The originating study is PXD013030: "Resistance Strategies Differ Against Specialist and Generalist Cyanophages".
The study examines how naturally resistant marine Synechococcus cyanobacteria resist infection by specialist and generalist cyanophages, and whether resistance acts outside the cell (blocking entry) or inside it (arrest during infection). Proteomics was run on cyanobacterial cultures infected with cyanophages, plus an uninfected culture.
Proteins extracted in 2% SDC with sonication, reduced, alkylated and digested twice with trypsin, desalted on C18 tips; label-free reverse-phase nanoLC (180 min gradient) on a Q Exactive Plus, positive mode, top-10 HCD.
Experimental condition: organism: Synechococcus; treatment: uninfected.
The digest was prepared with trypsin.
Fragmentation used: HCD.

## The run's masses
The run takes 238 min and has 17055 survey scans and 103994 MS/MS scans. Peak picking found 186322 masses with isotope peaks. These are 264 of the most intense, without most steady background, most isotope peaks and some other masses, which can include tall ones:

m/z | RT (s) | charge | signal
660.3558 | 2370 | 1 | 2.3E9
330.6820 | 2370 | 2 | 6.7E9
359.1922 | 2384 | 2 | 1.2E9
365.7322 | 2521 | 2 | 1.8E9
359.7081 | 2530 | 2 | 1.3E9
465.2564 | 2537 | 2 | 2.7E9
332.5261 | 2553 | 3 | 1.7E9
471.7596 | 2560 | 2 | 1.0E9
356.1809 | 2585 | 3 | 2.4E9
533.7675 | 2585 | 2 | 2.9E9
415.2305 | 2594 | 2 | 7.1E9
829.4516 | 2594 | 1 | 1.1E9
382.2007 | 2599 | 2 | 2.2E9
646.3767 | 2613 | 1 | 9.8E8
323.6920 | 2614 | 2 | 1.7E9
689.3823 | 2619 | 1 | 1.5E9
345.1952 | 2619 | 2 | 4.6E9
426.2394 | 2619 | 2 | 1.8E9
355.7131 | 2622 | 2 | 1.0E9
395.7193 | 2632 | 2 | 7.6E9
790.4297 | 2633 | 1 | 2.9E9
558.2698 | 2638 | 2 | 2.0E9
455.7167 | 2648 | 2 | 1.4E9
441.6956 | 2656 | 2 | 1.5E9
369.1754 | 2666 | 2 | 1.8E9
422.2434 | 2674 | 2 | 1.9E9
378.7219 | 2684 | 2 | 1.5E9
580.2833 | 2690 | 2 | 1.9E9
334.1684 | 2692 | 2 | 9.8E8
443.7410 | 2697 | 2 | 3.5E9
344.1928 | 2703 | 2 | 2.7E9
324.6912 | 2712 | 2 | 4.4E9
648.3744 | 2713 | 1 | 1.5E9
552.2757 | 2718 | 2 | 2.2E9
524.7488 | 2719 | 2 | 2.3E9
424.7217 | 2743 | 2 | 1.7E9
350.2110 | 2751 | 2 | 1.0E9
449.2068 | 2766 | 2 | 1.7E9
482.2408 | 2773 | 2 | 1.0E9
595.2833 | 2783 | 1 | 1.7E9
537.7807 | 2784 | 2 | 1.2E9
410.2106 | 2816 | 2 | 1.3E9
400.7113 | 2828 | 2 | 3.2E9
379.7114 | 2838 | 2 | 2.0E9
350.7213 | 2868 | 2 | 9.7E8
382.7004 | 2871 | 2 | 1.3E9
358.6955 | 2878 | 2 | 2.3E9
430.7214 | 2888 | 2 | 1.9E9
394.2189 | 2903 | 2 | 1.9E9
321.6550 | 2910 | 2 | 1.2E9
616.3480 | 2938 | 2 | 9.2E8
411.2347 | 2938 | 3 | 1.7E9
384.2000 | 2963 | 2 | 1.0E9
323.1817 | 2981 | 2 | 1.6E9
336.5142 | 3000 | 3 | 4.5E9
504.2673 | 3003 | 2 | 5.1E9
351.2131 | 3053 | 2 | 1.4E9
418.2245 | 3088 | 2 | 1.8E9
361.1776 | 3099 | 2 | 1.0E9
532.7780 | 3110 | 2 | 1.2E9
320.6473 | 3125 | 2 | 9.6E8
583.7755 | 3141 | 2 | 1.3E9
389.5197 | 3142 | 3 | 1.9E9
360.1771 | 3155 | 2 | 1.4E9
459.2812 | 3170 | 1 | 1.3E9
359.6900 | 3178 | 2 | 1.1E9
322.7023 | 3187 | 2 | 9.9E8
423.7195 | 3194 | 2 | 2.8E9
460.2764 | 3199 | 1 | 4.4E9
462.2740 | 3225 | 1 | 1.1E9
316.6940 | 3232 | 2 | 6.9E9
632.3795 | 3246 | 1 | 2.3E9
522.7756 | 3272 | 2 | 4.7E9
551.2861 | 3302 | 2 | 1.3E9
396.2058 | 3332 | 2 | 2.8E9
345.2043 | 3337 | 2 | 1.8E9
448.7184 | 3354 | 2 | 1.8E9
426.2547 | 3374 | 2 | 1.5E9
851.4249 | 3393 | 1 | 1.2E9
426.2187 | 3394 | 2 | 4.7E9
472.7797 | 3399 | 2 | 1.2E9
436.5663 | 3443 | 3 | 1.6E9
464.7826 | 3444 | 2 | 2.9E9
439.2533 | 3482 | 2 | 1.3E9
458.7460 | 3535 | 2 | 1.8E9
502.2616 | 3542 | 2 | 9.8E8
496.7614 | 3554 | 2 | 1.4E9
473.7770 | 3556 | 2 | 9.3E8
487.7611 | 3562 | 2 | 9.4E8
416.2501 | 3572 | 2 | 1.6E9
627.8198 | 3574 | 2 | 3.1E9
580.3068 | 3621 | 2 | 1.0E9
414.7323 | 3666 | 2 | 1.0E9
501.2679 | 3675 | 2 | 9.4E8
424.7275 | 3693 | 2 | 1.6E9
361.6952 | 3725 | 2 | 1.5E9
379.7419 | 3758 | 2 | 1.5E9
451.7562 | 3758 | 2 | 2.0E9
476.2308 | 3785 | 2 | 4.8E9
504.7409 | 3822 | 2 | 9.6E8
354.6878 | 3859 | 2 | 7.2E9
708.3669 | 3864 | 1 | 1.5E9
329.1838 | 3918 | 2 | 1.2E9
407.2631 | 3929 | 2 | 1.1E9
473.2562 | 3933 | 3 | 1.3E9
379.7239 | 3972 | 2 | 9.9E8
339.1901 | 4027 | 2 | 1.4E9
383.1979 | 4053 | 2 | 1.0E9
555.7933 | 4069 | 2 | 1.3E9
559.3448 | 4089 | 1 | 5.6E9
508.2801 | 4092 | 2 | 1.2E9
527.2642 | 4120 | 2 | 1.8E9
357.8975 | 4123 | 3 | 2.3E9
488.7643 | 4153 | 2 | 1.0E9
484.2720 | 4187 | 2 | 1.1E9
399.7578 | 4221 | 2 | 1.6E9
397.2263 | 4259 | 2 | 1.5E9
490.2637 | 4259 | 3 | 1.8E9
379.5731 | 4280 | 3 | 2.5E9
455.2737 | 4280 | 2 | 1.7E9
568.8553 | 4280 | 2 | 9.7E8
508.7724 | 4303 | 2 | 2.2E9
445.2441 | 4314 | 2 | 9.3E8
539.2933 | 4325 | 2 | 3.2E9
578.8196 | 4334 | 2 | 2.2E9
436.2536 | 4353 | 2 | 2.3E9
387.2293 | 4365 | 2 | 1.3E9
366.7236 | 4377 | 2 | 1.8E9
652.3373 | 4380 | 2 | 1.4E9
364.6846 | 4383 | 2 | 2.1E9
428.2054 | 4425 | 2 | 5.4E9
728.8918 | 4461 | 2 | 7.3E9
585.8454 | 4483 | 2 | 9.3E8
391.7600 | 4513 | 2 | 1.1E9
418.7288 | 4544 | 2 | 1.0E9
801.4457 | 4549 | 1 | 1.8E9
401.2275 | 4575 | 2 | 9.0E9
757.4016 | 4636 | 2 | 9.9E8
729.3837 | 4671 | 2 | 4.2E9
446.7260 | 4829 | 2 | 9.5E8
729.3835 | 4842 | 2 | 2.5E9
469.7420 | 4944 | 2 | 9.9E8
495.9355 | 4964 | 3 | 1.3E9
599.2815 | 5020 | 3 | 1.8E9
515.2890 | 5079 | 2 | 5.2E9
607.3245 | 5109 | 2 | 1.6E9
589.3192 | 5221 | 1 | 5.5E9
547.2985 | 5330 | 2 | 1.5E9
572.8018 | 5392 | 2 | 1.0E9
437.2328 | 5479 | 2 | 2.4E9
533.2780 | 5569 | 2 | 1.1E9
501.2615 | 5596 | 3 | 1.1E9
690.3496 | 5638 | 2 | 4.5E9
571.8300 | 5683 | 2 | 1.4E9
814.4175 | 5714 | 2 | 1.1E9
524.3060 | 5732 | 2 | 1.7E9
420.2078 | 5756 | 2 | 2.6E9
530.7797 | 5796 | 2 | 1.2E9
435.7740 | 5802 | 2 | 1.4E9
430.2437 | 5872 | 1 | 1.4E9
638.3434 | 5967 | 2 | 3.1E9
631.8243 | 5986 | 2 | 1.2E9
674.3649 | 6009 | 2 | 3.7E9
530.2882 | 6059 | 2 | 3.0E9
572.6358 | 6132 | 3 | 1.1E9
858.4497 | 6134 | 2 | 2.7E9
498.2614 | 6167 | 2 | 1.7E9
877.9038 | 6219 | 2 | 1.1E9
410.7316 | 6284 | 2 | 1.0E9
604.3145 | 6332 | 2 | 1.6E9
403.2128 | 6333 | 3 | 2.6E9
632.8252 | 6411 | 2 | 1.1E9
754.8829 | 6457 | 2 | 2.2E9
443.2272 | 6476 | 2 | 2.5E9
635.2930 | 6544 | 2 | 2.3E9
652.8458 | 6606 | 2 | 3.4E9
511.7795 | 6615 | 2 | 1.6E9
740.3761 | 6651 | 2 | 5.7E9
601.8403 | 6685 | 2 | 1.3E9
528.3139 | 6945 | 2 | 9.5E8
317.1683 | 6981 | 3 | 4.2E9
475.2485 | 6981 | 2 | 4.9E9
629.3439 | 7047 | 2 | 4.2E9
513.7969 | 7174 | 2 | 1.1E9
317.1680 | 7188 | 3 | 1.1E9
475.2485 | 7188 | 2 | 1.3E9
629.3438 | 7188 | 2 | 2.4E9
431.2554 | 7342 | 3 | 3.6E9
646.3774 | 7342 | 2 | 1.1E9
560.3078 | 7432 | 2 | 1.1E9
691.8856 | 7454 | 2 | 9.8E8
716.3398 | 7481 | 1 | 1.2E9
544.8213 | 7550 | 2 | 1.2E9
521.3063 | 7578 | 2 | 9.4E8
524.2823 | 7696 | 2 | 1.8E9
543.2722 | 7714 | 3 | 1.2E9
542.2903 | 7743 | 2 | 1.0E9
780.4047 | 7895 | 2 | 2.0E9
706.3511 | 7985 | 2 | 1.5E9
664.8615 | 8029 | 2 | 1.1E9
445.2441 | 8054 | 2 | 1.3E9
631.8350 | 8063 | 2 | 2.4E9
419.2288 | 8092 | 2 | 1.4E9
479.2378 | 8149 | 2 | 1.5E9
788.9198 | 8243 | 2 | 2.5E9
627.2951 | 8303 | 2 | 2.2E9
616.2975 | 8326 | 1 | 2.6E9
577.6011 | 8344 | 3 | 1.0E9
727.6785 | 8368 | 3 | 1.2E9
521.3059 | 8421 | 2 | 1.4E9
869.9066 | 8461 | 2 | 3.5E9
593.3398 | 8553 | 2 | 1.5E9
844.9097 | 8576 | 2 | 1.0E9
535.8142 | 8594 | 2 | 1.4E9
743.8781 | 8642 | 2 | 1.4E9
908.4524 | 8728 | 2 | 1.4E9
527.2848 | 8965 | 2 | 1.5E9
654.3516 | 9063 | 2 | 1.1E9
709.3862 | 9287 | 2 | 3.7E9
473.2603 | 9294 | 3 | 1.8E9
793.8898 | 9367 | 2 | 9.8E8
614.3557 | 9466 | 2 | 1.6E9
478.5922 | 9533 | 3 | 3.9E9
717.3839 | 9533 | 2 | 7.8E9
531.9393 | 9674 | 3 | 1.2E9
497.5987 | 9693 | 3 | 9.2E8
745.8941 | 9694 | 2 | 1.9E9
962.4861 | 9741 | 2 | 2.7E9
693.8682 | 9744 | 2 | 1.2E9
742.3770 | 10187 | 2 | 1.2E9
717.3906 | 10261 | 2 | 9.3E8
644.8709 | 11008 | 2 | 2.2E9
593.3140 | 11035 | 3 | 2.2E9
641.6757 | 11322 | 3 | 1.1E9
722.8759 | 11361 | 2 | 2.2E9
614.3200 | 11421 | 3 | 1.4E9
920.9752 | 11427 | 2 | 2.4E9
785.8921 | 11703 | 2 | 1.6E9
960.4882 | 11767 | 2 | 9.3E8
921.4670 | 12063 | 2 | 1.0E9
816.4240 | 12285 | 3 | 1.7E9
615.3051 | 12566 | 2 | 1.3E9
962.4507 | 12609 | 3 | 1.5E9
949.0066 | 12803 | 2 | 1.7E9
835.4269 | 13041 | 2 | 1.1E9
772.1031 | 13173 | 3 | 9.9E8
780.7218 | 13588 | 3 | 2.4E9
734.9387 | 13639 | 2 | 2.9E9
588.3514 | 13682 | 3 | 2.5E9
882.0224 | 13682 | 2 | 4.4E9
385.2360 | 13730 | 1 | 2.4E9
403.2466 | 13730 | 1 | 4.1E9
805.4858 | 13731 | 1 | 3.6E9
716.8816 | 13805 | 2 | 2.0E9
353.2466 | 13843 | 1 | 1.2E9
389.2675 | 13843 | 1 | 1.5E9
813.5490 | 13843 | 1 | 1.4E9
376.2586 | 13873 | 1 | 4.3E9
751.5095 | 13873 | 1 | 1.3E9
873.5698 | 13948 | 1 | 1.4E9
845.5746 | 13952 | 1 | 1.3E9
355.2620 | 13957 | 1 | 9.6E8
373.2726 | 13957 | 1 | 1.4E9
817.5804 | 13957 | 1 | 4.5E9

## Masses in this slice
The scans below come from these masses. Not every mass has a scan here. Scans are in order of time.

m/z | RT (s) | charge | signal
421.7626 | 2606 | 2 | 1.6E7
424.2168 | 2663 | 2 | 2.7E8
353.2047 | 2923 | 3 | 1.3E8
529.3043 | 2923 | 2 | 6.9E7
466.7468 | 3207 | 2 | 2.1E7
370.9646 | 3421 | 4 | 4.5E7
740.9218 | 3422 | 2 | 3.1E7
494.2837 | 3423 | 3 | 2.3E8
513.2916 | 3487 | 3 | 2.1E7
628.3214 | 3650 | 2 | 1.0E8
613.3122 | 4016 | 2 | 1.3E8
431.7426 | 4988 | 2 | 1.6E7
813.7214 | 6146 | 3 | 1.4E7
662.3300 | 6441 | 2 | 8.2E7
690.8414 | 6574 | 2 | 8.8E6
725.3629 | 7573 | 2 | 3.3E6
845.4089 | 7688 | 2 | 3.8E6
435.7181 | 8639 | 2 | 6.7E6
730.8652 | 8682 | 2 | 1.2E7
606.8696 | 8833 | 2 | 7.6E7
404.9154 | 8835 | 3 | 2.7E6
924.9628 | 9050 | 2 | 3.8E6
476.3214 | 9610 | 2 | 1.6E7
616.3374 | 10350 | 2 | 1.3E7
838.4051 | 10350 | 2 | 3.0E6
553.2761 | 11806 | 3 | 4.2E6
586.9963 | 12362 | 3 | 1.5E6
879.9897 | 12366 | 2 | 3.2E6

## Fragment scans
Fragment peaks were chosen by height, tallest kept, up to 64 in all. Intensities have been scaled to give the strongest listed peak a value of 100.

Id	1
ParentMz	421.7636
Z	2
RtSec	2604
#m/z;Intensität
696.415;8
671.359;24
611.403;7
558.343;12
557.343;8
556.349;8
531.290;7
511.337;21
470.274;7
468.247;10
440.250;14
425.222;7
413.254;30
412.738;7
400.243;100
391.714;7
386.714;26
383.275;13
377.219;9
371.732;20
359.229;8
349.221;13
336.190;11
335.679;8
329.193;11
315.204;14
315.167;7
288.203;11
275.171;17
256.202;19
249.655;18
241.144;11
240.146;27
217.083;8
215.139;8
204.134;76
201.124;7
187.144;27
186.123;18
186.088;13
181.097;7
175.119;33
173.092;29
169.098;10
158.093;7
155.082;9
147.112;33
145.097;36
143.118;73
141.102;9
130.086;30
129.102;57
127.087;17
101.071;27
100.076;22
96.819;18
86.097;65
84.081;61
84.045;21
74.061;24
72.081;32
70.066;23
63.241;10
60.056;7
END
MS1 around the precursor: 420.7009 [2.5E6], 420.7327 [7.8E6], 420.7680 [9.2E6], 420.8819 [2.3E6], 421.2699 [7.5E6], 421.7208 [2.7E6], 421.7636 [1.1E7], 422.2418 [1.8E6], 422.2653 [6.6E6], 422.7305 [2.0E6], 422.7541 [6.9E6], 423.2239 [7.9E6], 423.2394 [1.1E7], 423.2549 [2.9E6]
Fragment annotation:
- 84.045: imm. Q-NH3
- 84.081: imm. K-NH3
- 86.097: imm. L/I
- 101.071: imm. Q
- 129.102: y1-H2O+
- 130.086: y1-NH3+
- 147.112: y1+
- 186.123: y2-H2O+
- 204.134: y2+
- 315.167: y3-NH3+
- 383.275: b3+
- 413.254: parent-NH3++
- 511.337: b4+
- 696.415: b6+
Assignment: RLLQQGK, probability 0.98

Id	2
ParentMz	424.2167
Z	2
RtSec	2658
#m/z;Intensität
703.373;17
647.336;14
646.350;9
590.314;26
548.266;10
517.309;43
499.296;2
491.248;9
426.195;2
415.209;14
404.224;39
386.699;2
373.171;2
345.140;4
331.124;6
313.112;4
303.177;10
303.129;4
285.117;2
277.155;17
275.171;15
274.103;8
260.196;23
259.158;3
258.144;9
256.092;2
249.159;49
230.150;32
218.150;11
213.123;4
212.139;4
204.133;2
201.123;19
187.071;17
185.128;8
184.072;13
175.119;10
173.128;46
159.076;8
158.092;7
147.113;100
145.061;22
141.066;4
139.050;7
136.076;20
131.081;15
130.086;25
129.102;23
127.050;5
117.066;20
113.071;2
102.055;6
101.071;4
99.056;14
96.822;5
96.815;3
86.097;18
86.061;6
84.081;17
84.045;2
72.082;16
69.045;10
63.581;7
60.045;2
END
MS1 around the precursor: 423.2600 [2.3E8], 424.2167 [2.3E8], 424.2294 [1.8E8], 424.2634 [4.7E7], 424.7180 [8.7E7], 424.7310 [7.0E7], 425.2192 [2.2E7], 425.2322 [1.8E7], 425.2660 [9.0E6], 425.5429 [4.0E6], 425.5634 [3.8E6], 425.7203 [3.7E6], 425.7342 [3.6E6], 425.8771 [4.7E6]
Fragment annotation:
- 60.045: imm. S
- 84.045: imm. E-H2O
- 86.097: imm. L/I
- 101.071: imm. Q
- 102.055: imm. E
- 117.066: a2+
- 127.050: b2-H2O+
- 145.061: b2+
- 158.092: y1-NH3+
- 175.119: y1+
- 184.072: b3-H2O+
- 256.092: int SGE-H2O
- 259.158: y4++
- 274.103: int SGE
- 303.129: a4+
- 303.177: y2+
- 313.112: b4-H2O+
- 331.124: b4+
- 386.699: y7-H2O++
- 404.224: y3+
- 415.209: parent-H2O++
- 426.195: b5-H2O+
- 499.296: y4-H2O+
- 517.309: y4+
- 646.350: y5+
- 703.373: y6+
Assignment: GSGELTQR, probability 0.99

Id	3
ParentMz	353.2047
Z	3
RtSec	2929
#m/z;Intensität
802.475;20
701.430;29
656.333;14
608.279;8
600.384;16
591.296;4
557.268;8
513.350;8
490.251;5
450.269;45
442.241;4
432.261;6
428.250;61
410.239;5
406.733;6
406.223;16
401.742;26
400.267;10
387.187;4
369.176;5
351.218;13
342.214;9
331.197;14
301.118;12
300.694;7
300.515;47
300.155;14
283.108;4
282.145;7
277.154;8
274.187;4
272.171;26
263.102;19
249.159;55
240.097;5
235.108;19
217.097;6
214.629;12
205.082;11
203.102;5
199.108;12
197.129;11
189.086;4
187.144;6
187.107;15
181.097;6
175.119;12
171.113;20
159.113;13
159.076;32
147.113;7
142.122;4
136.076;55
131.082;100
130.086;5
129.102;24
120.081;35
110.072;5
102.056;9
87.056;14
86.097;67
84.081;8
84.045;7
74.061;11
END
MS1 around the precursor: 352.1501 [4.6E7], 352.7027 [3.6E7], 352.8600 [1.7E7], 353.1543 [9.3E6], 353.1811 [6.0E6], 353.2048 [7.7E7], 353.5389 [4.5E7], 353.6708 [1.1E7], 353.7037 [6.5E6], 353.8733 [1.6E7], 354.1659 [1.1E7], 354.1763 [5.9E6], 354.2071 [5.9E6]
Fragment annotation:
- 74.061: imm. T
- 84.081: imm. K-NH3
- 86.097: imm. L/I
- 131.082: a2+
- 159.076: b2+
- 175.119: y1+
- 272.171: y2+
- 282.145: int PTT-H2O
- 300.155: int PTT
- 300.515: y8+++
- 300.694: y5++
- 342.214: y6-H2O++
- 351.218: y6++
- 387.187: int PTTS
- 400.267: y3+
- 401.742: y7++
- 450.269: y8++
- 513.350: y4+
- 600.384: y5+
- 701.430: y6+
- 802.475: y7+
Assignment: SAPTTSLKPR, probability 0.99

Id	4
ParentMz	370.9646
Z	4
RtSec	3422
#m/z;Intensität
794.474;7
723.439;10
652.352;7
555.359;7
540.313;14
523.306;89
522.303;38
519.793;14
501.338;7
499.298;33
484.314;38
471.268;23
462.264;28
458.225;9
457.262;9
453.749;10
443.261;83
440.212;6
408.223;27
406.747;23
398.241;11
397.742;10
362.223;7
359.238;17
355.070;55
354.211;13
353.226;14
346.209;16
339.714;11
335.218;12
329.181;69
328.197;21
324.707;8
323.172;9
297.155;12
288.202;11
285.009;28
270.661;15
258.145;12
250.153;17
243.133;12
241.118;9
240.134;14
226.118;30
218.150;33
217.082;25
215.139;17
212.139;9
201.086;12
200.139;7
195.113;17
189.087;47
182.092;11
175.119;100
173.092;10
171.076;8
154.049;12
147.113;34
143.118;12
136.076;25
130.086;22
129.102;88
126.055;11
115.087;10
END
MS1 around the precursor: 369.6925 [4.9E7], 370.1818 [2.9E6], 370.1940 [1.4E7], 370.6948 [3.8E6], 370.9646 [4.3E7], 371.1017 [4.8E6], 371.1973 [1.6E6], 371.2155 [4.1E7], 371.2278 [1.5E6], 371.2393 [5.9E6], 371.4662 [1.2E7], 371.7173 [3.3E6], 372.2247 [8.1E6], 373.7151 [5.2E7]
Fragment annotation:
- 129.102: y1-H2O+
- 130.086: y1-NH3+
- 147.113: y1+
- 200.139: y2-H2O+
- 218.150: y2+
- 240.134: b2-H2O+
- 241.118: b2-NH3+
- 258.145: b2+
- 270.661: y5++
- 297.155: int PQA
- 323.172: int PPQ
- 328.197: y3-H2O+
- 329.181: y3-NH3+
- 346.209: y3+
- 397.742: b7-H2O++
- 406.747: b7++
- 443.261: y4+
- 458.225: int KAEE
- 462.264: b8-H2O++
- 471.268: b8++
- 484.314: b4+
- 519.793: b9++
- 540.313: y5+
- 794.474: b7-H2O+
Assignment: KEILKAEEPPQAK, probability 0.99

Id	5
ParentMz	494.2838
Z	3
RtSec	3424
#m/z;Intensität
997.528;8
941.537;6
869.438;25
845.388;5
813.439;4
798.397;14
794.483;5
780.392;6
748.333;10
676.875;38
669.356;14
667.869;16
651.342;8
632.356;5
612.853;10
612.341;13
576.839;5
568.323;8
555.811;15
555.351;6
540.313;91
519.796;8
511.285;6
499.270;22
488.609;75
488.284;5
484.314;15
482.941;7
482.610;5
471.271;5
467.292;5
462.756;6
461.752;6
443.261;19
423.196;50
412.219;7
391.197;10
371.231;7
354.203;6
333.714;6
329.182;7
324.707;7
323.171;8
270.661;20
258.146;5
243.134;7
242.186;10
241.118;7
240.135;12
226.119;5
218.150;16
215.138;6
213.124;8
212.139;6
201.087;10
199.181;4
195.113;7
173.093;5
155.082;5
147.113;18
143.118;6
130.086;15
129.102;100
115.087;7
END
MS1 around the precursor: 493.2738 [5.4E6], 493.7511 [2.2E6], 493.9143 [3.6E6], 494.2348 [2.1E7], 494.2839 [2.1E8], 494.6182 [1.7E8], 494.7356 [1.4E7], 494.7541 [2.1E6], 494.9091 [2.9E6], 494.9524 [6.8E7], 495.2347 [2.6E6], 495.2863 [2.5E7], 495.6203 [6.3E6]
Same neutral mass as scan 4, at another charge and at about the same time. Recurring here: scan 4's b4+, b8++, b9++, y1+, y2+, y4+, y5+ and y5++.
Fragment annotation:
- 129.102: y1-H2O+
- 130.086: y1-NH3+
- 147.113: y1+
- 173.093: int AE-CO
- 195.113: int PP
- 201.087: int AE
- 215.138: int EI-CO
- 218.150: y2+
- 226.119: int PQ
- 240.135: b2-H2O+
- 241.118: b2-NH3+
- 242.186: int LK
- 243.134: int EI
- 258.146: b2+
- 270.661: y5++
- 323.171: int PPQ
- 329.182: y3-NH3+
- 333.714: b6-NH3++
- 354.203: b3-NH3+
- 371.231: b3+
- 443.261: y4+
- 462.756: b8-NH3++
- 467.292: b4-NH3+
- 471.271: b8++
- 484.314: b4+
- 488.284: parent-H2O+++
- 488.609: parent-NH3+++
- 499.270: y9++
- 511.285: b9-NH3++
- 519.796: b9++
- 540.313: y5+
- 555.811: y10++
- 568.323: b10++
- 632.356: b11++
- 651.342: y6-H2O+
- 667.869: b12++
- 669.356: y6+
- 676.875: y12++
- 780.392: y7-H2O+
- 794.483: b7-H2O+
- 798.397: y7+
- 869.438: y8+
- 941.537: b8+
- 997.528: y9+
Assignment: KEILKAEEPPQAK, probability 0.99

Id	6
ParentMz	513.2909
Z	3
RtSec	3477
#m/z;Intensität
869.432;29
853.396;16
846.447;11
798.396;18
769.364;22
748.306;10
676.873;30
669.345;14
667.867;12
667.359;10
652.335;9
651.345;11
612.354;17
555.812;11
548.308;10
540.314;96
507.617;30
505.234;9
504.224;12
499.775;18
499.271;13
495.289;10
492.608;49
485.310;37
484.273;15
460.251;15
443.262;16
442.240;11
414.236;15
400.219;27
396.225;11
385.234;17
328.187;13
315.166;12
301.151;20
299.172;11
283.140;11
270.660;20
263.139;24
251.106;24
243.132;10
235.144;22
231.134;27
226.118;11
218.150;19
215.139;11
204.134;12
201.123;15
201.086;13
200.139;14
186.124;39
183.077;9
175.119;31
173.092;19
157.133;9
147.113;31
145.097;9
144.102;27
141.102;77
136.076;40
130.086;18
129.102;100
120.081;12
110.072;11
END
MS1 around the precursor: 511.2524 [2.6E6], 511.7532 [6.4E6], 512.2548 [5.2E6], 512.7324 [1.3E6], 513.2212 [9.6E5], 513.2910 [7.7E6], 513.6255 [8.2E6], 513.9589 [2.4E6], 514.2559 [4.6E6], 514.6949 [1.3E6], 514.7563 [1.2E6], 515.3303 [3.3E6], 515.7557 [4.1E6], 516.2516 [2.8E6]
Fragment annotation:
- 129.102: y1-H2O+
- 130.086: y1-NH3+
- 147.113: y1+
- 186.124: b1+
- 200.139: y2-H2O+
- 201.123: y2-NH3+
- 218.150: y2+
- 270.660: y5++
- 315.166: b2+
- 443.262: y4+
- 499.271: y9++
- 499.775: b8++
- 507.617: parent-NH3+++
- 540.314: y5+
- 548.308: b9++
- 555.812: y10++
- 612.354: y11++
- 651.345: y6-H2O+
- 652.335: y6-NH3+
- 667.867: y12-H2O++
- 676.873: y12++
- 798.396: y7+
- 869.432: y8+
Assignment: (cam)-KEILKAEEPPQAK, probability 0.50; K(cam)EILKAEEPPQAK, probability 0.40
The site of the modification is ambiguous.

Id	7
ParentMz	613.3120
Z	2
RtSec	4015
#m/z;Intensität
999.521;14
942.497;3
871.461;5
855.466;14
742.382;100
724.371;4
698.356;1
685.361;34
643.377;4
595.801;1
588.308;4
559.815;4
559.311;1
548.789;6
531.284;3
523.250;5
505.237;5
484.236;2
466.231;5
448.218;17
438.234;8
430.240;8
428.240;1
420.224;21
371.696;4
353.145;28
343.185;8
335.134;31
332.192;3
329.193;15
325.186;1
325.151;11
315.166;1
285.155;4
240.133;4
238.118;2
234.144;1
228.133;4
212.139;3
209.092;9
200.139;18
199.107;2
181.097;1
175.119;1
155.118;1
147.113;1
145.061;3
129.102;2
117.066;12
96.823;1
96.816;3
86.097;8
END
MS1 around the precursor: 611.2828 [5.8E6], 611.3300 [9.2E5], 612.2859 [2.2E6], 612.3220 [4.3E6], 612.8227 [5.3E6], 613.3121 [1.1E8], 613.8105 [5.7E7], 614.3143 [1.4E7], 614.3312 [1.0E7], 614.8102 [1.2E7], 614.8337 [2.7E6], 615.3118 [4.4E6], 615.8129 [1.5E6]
Fragment annotation:
- 86.097: imm. L/I
- 117.066: int GS-CO
- 145.061: int GS
- 175.119: y1+
- 199.107: a2+
- 209.092: b2-H2O+
- 315.166: int GSIG
- 325.186: int IGPG
- 329.193: y3+
- 343.185: y7++
- 353.145: b4-H2O+
- 371.696: y8++
- 428.240: y9++
- 430.240: y4+
- 466.231: b5-H2O+
- 484.236: b5+
- 523.250: b6-H2O+
- 531.284: y5+
- 548.789: y12++
- 588.308: y6+
- 685.361: y7+
- 724.371: y8-H2O+
- 742.382: y8+
- 855.466: y9+
- 942.497: y10+
- 999.521: y11+
Assignment: EPGSIGPGTTPGR, probability 0.99

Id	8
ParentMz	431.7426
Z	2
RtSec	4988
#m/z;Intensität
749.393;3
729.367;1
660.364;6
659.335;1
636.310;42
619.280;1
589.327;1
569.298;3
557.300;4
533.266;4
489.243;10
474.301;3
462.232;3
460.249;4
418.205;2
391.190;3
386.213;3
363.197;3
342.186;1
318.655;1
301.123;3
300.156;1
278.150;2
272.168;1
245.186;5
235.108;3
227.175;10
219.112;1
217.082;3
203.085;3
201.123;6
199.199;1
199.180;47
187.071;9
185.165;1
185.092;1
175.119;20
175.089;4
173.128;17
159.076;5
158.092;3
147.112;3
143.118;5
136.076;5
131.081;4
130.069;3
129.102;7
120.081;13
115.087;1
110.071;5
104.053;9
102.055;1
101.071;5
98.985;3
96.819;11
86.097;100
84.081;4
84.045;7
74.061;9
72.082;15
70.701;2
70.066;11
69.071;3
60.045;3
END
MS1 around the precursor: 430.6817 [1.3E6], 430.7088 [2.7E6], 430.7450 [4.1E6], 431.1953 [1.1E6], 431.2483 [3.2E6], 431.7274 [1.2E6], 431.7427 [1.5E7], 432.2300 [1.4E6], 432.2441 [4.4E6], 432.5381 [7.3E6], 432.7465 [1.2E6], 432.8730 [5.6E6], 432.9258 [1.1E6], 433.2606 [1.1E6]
Fragment annotation:
- 84.045: imm. Q-NH3
- 86.097: imm. L/I
- 101.071: imm. Q
- 120.081: imm. F
- 158.092: y1-NH3+
- 175.119: y1+
- 199.180: a2+
- 219.112: int FA
- 227.175: b2+
- 318.655: y5++
- 418.205: y3+
- 489.243: y4+
- 619.280: y5-NH3+
- 636.310: y5+
- 749.393: y6+
Assignment: IIFAQDR, probability 0.99

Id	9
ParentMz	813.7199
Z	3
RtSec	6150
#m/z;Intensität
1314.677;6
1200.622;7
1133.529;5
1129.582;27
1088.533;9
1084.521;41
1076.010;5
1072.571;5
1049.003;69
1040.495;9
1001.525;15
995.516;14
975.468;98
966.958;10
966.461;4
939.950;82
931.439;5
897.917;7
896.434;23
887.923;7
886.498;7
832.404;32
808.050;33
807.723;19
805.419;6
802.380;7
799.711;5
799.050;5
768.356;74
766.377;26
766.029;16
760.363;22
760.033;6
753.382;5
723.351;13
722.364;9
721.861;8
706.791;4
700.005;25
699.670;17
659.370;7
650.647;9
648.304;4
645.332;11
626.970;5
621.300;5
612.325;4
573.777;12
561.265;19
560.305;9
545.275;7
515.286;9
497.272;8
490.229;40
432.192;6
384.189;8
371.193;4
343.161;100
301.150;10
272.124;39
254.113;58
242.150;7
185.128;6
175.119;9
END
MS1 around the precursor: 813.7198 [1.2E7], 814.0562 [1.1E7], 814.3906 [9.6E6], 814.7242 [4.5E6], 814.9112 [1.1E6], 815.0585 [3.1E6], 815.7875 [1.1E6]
Fragment annotation:
- 175.119: y1+
- 254.113: b2-H2O+
- 272.124: b2+
- 343.161: b3+
- 490.229: b4+
- 561.265: b5+
- 573.777: y10++
- 645.332: y6+
- 648.304: b6+
- 699.670: y18+++
- 700.005: y18+++ isotope
- 723.351: y19+++
- 760.363: y7+
- 768.356: y13++
- 807.723: parent-H2O+++
- 808.050: parent-NH3+++
- 832.404: y14++
- 887.923: y15-NH3++
- 896.434: y15++
- 897.917: b15++
- 931.439: y16-NH3++
- 939.950: y16++
- 966.461: y17-H2O++
- 966.958: y17-NH3++
- 975.468: y17++
- 1040.495: y18-NH3++
- 1049.003: y18++
- 1076.010: b19++
- 1084.521: y19++
Assignment: (ac)-TQAFASQKPYETERDTASPNR, probability 0.99

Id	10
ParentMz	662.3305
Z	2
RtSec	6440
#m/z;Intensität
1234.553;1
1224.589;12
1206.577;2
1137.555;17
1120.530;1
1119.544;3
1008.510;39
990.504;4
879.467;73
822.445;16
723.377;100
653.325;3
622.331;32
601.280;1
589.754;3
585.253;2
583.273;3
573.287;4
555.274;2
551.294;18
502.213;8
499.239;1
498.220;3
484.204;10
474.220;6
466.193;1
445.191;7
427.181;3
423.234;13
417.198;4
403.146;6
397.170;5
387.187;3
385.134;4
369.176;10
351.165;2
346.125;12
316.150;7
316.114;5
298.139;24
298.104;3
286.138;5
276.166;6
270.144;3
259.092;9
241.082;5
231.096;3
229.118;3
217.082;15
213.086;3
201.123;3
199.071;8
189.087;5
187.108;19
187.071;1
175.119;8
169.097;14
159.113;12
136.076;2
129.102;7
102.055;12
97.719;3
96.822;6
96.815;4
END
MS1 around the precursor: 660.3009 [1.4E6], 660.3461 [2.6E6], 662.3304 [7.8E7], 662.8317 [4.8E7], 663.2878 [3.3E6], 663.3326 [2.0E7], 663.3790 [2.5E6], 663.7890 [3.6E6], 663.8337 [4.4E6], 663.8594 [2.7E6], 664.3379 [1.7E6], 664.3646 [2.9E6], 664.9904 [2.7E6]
Fragment annotation:
- 102.055: imm. E
- 159.113: a2+
- 169.097: b2-H2O+
- 175.119: y1+
- 187.071: int EG
- 187.108: b2+
- 189.087: int SE-CO
- 199.071: int SE-H2O
- 201.123: int VT
- 217.082: int SE
- 231.096: int EE-CO
- 241.082: int EE-H2O
- 259.092: int EE
- 276.166: y2+
- 286.138: int EGV
- 298.104: int EEG-H2O
- 298.139: b3-H2O+
- 316.114: int EEG
- 316.150: b3+
- 346.125: int SEE
- 387.187: int EGVT
- 403.146: int SEEG
- 417.198: a4+
- 423.234: y3+
- 427.181: b4-H2O+
- 445.191: b4+
- 474.220: a5+
- 484.204: b5-H2O+
- 502.213: b5+
- 551.294: y4+
- 573.287: a6+
- 583.273: b6-H2O+
- 601.280: b6+
- 622.331: y5+
- 653.325: parent-H2O++
- 723.377: y6+
- 822.445: y7+
- 879.467: y8+
- 990.504: y9-H2O+
- 1008.510: y9+
- 1119.544: y10-H2O+
- 1120.530: y10-NH3+
- 1137.555: y10+
- 1206.577: y11-H2O+
- 1224.589: y11+
Assignment: VSEEGVTAQFTR, probability 0.99

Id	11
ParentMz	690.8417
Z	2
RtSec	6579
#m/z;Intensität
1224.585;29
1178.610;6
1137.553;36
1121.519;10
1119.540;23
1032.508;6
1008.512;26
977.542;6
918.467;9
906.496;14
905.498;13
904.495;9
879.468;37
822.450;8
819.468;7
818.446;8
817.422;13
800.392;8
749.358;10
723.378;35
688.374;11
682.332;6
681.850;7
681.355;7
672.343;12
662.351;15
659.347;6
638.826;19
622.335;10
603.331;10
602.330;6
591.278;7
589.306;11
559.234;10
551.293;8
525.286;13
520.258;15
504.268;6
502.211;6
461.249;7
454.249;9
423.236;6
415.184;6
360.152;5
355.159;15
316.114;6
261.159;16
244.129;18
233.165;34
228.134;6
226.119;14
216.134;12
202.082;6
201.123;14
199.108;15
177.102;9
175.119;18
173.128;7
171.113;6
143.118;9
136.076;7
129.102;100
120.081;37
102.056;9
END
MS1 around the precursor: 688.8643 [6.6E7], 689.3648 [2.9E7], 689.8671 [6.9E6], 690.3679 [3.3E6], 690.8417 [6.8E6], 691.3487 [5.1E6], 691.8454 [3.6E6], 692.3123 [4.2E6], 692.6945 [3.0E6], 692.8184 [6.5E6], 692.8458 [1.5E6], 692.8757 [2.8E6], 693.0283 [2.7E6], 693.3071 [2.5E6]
Against scan 10, this peptide measures about 57.02 Da heavier. The peaks in common include that scan's y4+, y5+, y6+, y7+, y8+, y9+, y10+ and y11+. Shifted by that mass: scan 10's b2+ to 244.129, b4+ to 502.211, b5+ to 559.234.
Fragment annotation:
- 102.056: imm. E
- 120.081: imm. F
- 129.102: a1+
- 173.128: int VT-CO
- 175.119: y1+
- 201.123: int VT
- 216.134: a2+
- 226.119: b2-H2O+
- 244.129: b2+
- 316.114: int EEG
- 355.159: b3-H2O+
- 415.184: int EEGV
- 423.236: y3+
- 502.211: b4+
- 551.293: y4+
- 559.234: b5+
- 622.335: y5+
- 682.332: parent-NH3++
- 723.378: y6+
- 822.450: y7+
- 879.468: y8+
- 1008.512: y9+
- 1119.540: y10-H2O+
- 1137.553: y10+
- 1224.585: y11+
Assignment: (cam)-VSEEGVTAQFTR, probability 0.80

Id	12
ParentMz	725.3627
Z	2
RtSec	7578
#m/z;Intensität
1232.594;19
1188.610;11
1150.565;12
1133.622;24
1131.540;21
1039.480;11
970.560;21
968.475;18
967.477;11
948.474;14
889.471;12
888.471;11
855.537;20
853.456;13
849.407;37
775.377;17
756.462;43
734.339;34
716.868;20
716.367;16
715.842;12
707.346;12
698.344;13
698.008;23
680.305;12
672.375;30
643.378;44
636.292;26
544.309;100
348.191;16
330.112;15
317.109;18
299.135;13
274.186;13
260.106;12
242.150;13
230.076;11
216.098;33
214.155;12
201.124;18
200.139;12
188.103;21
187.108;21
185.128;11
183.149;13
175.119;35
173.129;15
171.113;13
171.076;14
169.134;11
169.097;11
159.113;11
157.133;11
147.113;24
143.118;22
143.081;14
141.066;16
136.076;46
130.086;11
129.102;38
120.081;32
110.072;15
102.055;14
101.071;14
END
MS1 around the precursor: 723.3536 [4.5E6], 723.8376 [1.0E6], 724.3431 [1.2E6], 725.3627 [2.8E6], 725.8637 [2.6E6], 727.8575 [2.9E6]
Fragment annotation:
- 129.102: y1-H2O+
- 130.086: y1-NH3+
- 136.076: imm. Y
- 147.113: y1+
- 187.108: y2-NH3+
- 230.076: b2+
- 317.109: b3+
- 348.191: y4+
- 544.309: y6+
- 643.378: y7+
- 756.462: y8+
- 855.537: y9+
- 970.560: y10+
- 1133.622: y11+
Assignment: NN(deam)SYDVIVPVSGGK, probability 0.75; N(deam)NSYDVIVPVSGGK, probability 0.25
The site of the modification is ambiguous.

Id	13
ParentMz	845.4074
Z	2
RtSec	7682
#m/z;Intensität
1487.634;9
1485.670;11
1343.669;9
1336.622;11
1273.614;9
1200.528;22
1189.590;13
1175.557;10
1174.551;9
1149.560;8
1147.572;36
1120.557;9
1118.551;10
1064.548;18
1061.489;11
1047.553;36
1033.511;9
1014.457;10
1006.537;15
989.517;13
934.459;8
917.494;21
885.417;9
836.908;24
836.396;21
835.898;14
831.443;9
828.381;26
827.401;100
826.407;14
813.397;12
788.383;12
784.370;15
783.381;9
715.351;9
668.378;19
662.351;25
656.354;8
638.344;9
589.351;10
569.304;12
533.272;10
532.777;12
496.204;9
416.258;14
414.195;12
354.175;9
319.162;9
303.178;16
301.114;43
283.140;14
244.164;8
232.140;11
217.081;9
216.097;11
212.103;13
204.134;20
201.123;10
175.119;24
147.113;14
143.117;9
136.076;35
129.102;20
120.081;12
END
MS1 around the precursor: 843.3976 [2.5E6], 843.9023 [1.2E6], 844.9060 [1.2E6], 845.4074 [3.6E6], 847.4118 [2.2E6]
Fragment annotation:
- 175.119: y1+
- 212.103: b2+
- 232.140: y2+
- 283.140: b3+
- 303.178: y3+
- 354.175: b4+
- 416.258: y4+
- 788.383: y16++
- 836.396: parent-H2O++
- 836.908: parent-NH3++
- 989.517: y10+
- 1118.551: y11+
- 1189.590: y12+
- 1336.622: y13+
- 1343.669: y14-CH4SO+
Assignment: NPAAM(ox)AEAM(ox)GQAVIAGR, probability 0.99

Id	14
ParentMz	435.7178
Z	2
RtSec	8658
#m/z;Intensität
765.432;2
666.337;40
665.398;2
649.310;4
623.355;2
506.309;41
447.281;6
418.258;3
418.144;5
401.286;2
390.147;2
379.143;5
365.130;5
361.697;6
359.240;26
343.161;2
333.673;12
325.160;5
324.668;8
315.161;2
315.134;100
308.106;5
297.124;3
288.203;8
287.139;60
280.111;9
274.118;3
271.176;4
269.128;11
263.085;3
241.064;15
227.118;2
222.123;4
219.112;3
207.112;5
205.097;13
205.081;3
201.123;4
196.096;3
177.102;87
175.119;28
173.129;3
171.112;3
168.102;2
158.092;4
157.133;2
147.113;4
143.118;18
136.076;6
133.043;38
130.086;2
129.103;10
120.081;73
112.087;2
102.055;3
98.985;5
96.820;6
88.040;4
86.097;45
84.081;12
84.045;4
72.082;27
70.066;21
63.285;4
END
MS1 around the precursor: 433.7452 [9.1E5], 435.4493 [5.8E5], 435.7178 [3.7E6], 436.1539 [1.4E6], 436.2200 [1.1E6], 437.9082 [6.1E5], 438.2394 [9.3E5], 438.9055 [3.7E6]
Fragment annotation:
- 86.097: imm. L/I
- 112.087: imm. R-NH3
- 120.081: imm. F
- 133.043: imm. C(cam)
- 158.092: y1-NH3+
- 175.119: y1+
- 177.102: a2+
- 205.097: b2+
- 219.112: int FA
- 271.176: y2-NH3+
- 280.111: int FC(cam)-CO
- 288.203: y2+
- 308.106: int FC(cam)
- 325.160: y5-NH3++
- 333.673: y5++
- 359.240: y3+
- 365.130: b3+
- 379.143: int C(cam)FA
- 506.309: y4+
- 649.310: y5-NH3+
- 666.337: y5+
Assignment: GFC(cam)FAIR, probability 0.99

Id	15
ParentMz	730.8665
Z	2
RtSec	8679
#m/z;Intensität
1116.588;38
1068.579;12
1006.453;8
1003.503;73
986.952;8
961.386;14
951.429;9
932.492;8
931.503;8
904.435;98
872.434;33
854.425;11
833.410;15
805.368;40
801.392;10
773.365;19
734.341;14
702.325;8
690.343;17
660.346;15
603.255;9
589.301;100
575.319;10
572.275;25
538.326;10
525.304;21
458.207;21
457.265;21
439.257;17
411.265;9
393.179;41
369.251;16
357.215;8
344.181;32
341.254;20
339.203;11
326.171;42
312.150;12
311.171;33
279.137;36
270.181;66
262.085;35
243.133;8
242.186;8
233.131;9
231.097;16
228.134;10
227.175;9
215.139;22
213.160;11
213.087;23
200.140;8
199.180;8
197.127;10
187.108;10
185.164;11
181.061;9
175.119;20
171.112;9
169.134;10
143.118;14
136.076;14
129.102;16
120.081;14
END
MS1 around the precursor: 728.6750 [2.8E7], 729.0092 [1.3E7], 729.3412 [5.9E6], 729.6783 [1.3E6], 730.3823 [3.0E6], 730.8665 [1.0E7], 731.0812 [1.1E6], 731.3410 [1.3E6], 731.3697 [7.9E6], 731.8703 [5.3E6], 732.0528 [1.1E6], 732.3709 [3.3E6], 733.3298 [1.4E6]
Fragment annotation:
- 129.102: a2+
- 215.139: y2-CH4SO+
- 242.186: a3+
- 270.181: b3+
- 279.137: y2+
- 311.171: int PVN
- 341.254: a4+
- 357.215: int GIVS
- 369.251: b4+
- 393.179: y3+
- 458.207: int PVNM(ox)
- 525.304: b6-H2O+
- 572.275: y5-NH3+
- 589.301: y5+
- 801.392: b8+
- 854.425: b9-H2O+
- 872.434: b9+
Assignment: VGIVSSEEAPVNM(ox)I, probability 0.90
Likely co-fragmented peptide: ETILVVDDEASIR/2 at m/z 730.38, with y1+ 175.119, b2+ 231.097, b3+ 344.181, b4+ 457.265, y6+ 690.343, y7+ 805.368, y8+ 904.435, y9+ 1003.503, y10+ 1116.588

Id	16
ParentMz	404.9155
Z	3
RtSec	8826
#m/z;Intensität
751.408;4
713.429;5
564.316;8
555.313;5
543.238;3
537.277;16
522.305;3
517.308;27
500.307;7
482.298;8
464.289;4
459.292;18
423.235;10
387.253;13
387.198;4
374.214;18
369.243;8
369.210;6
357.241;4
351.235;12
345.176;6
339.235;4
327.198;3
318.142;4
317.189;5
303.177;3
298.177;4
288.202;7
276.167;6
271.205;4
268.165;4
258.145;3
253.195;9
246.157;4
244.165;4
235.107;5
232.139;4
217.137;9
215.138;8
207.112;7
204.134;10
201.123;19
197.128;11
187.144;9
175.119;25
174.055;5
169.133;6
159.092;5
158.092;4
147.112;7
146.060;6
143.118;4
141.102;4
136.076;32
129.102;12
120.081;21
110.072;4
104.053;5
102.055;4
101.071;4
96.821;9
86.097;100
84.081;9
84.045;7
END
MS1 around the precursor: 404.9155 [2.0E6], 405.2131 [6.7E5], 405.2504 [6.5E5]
Fragment annotation:
- 86.097: imm. L/I
- 158.092: y1-NH3+
- 175.119: y1+
- 187.144: a2+
- 197.128: b2-H2O+
- 215.138: b2+
- 246.157: y2+
- 268.165: int APV
- 317.189: y3+
- 369.210: int TAPV
- 387.198: y4-NH3+
- 482.298: b5-H2O+
- 500.307: b5+
- 517.308: y5+
- 713.429: y7+
Assignment: ITLTAPVLSAAR, probability 0.99

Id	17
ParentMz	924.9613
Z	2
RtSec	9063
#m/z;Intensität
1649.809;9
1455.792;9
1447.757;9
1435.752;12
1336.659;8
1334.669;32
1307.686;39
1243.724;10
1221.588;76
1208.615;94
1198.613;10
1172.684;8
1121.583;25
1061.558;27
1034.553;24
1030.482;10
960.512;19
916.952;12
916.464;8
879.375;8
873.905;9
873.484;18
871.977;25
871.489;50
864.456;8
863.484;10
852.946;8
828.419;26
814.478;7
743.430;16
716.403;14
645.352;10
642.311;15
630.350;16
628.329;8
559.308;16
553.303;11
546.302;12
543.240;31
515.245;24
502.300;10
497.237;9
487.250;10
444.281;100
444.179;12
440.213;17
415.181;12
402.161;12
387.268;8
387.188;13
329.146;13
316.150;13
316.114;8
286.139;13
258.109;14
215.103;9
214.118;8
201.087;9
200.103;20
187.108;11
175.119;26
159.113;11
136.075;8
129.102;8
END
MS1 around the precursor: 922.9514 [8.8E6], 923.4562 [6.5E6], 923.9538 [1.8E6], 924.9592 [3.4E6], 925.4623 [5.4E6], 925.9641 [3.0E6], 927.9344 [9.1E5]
Fragment annotation:
- 175.119: y1+
- 200.103: b2+
- 286.139: int AVD
- 316.150: int SDL
- 387.268: y3+
- 402.161: b4+
- 487.250: a5+
- 497.237: b5-H2O+
- 502.300: y4+
- 515.245: b5+
- 628.329: b6+
- 873.484: y8+
- 960.512: y9+
- 1061.558: y10+
- 1221.588: y11+
- 1334.669: y12+
- 1447.757: y13+
- 1649.809: y15+
Assignment: AQSDLIC(cam)TSSNAVDLVR, probability 0.99

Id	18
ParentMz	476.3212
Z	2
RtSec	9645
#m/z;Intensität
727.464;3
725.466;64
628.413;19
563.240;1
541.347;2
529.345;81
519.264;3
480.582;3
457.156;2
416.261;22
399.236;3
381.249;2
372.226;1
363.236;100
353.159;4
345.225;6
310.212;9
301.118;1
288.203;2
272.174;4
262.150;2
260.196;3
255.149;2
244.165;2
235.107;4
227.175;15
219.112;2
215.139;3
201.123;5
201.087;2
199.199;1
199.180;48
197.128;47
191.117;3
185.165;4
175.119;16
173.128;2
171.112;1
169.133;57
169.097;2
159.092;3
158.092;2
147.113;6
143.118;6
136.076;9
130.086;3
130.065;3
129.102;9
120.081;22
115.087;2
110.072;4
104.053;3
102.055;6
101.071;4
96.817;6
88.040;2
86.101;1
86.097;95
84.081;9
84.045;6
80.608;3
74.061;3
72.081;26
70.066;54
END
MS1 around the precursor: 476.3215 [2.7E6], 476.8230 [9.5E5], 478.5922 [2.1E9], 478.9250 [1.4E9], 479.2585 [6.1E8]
Fragment annotation:
- 70.066: imm. P
- 72.081: imm. V
- 86.097: imm. L/I
- 143.118: int AV-CO
- 158.092: y1-NH3+
- 169.133: int PV-CO
- 171.112: int AV
- 175.119: y1+
- 197.128: int PV
- 199.180: a2+
- 227.175: b2+
- 310.212: int LPV
- 345.225: y3+
- 363.236: y7++
- 381.249: int PVLA
- 399.236: y4-NH3+
- 416.261: y4+
- 529.345: y5+
- 628.413: y6+
- 725.466: y7+
Assignment: LLPVLAAVR, probability 0.99

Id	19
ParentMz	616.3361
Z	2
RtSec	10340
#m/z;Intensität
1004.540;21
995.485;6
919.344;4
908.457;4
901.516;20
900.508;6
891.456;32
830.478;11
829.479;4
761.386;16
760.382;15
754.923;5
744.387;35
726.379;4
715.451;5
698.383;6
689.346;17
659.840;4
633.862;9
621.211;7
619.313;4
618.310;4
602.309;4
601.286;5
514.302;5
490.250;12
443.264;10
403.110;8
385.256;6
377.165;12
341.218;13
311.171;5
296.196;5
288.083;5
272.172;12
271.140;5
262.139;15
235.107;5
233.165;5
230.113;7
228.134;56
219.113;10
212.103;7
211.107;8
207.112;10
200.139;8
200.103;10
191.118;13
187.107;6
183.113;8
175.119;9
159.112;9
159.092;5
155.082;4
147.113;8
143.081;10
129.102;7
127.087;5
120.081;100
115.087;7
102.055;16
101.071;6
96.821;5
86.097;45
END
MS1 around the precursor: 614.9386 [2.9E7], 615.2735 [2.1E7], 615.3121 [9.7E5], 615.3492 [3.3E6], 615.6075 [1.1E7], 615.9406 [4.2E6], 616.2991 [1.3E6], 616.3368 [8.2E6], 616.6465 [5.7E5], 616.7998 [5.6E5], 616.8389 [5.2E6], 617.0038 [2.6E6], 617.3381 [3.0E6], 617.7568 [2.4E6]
Fragment annotation:
- 86.097: imm. L/I
- 102.055: imm. E
- 120.081: imm. F
- 175.119: y1+
- 200.139: a2+
- 211.107: b2-NH3+
- 228.134: b2+
- 272.172: y2+
- 341.218: b3+
- 385.256: y3+
- 514.302: y4+
- 726.379: y6-H2O+
- 744.387: y6+
- 891.456: y7+
- 1004.540: y8+
Assignment: LNLFETELPR, probability 0.99

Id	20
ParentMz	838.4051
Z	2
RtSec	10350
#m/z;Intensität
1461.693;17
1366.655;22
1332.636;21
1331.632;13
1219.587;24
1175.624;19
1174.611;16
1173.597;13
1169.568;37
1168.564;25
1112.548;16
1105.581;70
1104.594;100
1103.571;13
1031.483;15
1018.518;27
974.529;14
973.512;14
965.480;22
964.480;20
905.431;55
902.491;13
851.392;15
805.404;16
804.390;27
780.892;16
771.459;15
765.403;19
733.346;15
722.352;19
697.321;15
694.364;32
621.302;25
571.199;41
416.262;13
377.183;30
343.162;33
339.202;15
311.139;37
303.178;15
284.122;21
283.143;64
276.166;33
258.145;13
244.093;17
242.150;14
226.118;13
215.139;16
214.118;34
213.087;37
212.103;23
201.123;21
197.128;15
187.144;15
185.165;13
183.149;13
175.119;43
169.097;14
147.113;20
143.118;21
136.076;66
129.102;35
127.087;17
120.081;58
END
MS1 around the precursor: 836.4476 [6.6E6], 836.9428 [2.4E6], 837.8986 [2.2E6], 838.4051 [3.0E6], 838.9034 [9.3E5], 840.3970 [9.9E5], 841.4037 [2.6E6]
Fragment annotation:
- 175.119: y1+
- 213.087: b2+
- 284.122: b3+
- 303.178: y3+
- 416.262: y4+
- 771.459: y8+
- 902.491: y9+
- 973.512: y10+
- 1173.597: y12+
Assignment: N(deam)PAAM(ox)AEAMGQAVIAGR at M+1, probability 0.60; NPAAM(ox)AEAMGQAVIAGR at M+2, probability 0.10
Either deamidation, or the instrument picked a heavier isotope.

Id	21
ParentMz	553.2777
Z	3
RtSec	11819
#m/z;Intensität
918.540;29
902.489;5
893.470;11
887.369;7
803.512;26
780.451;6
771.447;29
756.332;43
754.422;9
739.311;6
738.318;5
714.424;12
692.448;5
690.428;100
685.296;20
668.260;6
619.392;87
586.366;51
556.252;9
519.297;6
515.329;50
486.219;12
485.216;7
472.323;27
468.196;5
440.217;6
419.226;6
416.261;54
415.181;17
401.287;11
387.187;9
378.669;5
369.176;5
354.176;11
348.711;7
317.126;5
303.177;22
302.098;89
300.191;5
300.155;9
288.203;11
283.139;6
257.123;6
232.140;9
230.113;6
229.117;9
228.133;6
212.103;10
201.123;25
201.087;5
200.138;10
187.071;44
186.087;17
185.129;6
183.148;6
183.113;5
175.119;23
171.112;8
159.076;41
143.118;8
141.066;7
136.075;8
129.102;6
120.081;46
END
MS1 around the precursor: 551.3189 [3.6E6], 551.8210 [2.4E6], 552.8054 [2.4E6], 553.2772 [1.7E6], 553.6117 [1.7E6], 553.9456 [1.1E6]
Compared with scan 13, the neutral mass is about 31.99 Da lighter. Recurring here: that scan's b2+, b3+, b4+, y1+, y2+, y3+ and y4+.
Fragment annotation:
- 175.119: y1+
- 212.103: b2+
- 232.140: y2+
- 257.123: int GQA
- 283.139: b3+
- 303.177: y3+
- 317.126: int MGQ
- 354.176: b4+
- 416.261: y4+
- 485.216: b5+
- 515.329: y5+
- 556.252: b6+
- 586.366: y6+
- 685.296: b7+
- 714.424: y7+
- 738.318: b8-H2O+
- 739.311: b8-NH3+
- 754.422: y8-NH3+
- 756.332: b8+
- 771.447: y8+
- 887.369: b9+
- 902.489: y9+
Assignment: NPAAMAEAMGQAVIAGR, probability 0.99
Likely co-fragmented peptide: DADLAFALLR/2 at m/z 552.81, with b2+ 187.071, y2+ 288.203, b3+ 302.098, y3+ 401.287, b4+ 415.181, y4+ 472.323, b5+ 486.219, y5+ 619.392, y6+ 690.428, y7+ 803.512, y8+ 918.540

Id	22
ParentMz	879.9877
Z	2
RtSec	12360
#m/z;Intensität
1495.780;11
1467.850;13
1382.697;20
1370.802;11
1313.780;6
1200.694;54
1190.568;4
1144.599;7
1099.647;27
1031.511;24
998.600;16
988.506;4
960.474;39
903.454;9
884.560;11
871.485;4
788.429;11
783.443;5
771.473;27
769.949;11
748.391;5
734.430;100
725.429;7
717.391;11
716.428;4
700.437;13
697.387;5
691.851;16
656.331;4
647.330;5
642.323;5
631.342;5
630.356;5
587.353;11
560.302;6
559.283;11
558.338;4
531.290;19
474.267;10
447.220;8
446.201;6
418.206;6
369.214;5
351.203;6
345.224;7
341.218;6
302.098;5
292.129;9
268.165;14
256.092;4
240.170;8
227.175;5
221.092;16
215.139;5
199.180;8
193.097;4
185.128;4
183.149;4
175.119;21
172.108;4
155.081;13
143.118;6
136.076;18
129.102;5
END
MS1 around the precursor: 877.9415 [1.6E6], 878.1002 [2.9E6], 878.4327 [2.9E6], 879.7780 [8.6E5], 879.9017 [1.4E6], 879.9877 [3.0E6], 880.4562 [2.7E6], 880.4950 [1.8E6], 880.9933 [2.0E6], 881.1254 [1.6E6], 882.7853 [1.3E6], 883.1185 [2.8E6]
Fragment annotation:
- 136.076: imm. Y
- 155.081: int PG
- 175.119: y1+
- 185.128: int LA
- 193.097: a2+
- 199.180: int LL-CO
- 215.139: int IT
- 221.092: b2+
- 227.175: int LL
- 268.165: int PGI
- 292.129: b3+
- 345.224: y3+
- 369.214: int PGIT
- 418.206: a5+
- 446.201: b5+
- 474.267: y4+
- 531.290: a6+
- 559.283: b6+
- 587.353: y5+
- 642.323: b7-H2O+
- 700.437: y6+
- 725.429: y14-H2O++
- 734.430: y14++
- 769.949: y15++
- 771.473: y7+
- 871.485: parent-NH3++
- 884.560: y8+
- 988.506: b10+
- 998.600: y9+
- 1099.647: y10+
- 1200.694: y11+
- 1313.780: y12+
- 1370.802: y13+
- 1467.850: y14+
Assignment: YGAPGITTNLALLEAVR, probability 0.99

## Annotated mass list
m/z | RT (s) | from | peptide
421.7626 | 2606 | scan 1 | RLLQQGK
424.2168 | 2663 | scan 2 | GSGELTQR
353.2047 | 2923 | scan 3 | SAPTTSLKPR
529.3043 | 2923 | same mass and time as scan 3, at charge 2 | SAPTTSLKPR
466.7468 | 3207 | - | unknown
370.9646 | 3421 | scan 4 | KEILKAEEPPQAK
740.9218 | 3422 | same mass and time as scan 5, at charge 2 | KEILKAEEPPQAK
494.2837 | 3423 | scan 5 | KEILKAEEPPQAK
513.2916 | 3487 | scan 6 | (cam)-KEILKAEEPPQAK (site uncertain)
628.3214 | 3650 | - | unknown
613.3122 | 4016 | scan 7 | EPGSIGPGTTPGR
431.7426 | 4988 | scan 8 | IIFAQDR
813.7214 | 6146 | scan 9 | (ac)-TQAFASQKPYETERDTASPNR
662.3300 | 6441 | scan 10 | VSEEGVTAQFTR
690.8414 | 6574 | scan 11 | (cam)-VSEEGVTAQFTR (uncertain)
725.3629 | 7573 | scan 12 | NN(deam)SYDVIVPVSGGK (site uncertain)
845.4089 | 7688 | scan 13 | NPAAM(ox)AEAM(ox)GQAVIAGR
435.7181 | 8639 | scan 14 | GFC(cam)FAIR
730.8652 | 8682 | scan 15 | VGIVSSEEAPVNM(ox)I
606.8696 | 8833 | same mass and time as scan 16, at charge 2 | ITLTAPVLSAAR
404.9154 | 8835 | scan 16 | ITLTAPVLSAAR
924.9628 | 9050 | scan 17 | AQSDLIC(cam)TSSNAVDLVR
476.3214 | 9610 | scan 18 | LLPVLAAVR
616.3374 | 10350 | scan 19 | LNLFETELPR
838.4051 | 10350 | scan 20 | N(deam)PAAM(ox)AEAMGQAVIAGR at M+1 (uncertain)
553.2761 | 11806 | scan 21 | NPAAMAEAMGQAVIAGR
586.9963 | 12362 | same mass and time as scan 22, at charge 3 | YGAPGITTNLALLEAVR
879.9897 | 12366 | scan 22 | YGAPGITTNLALLEAVR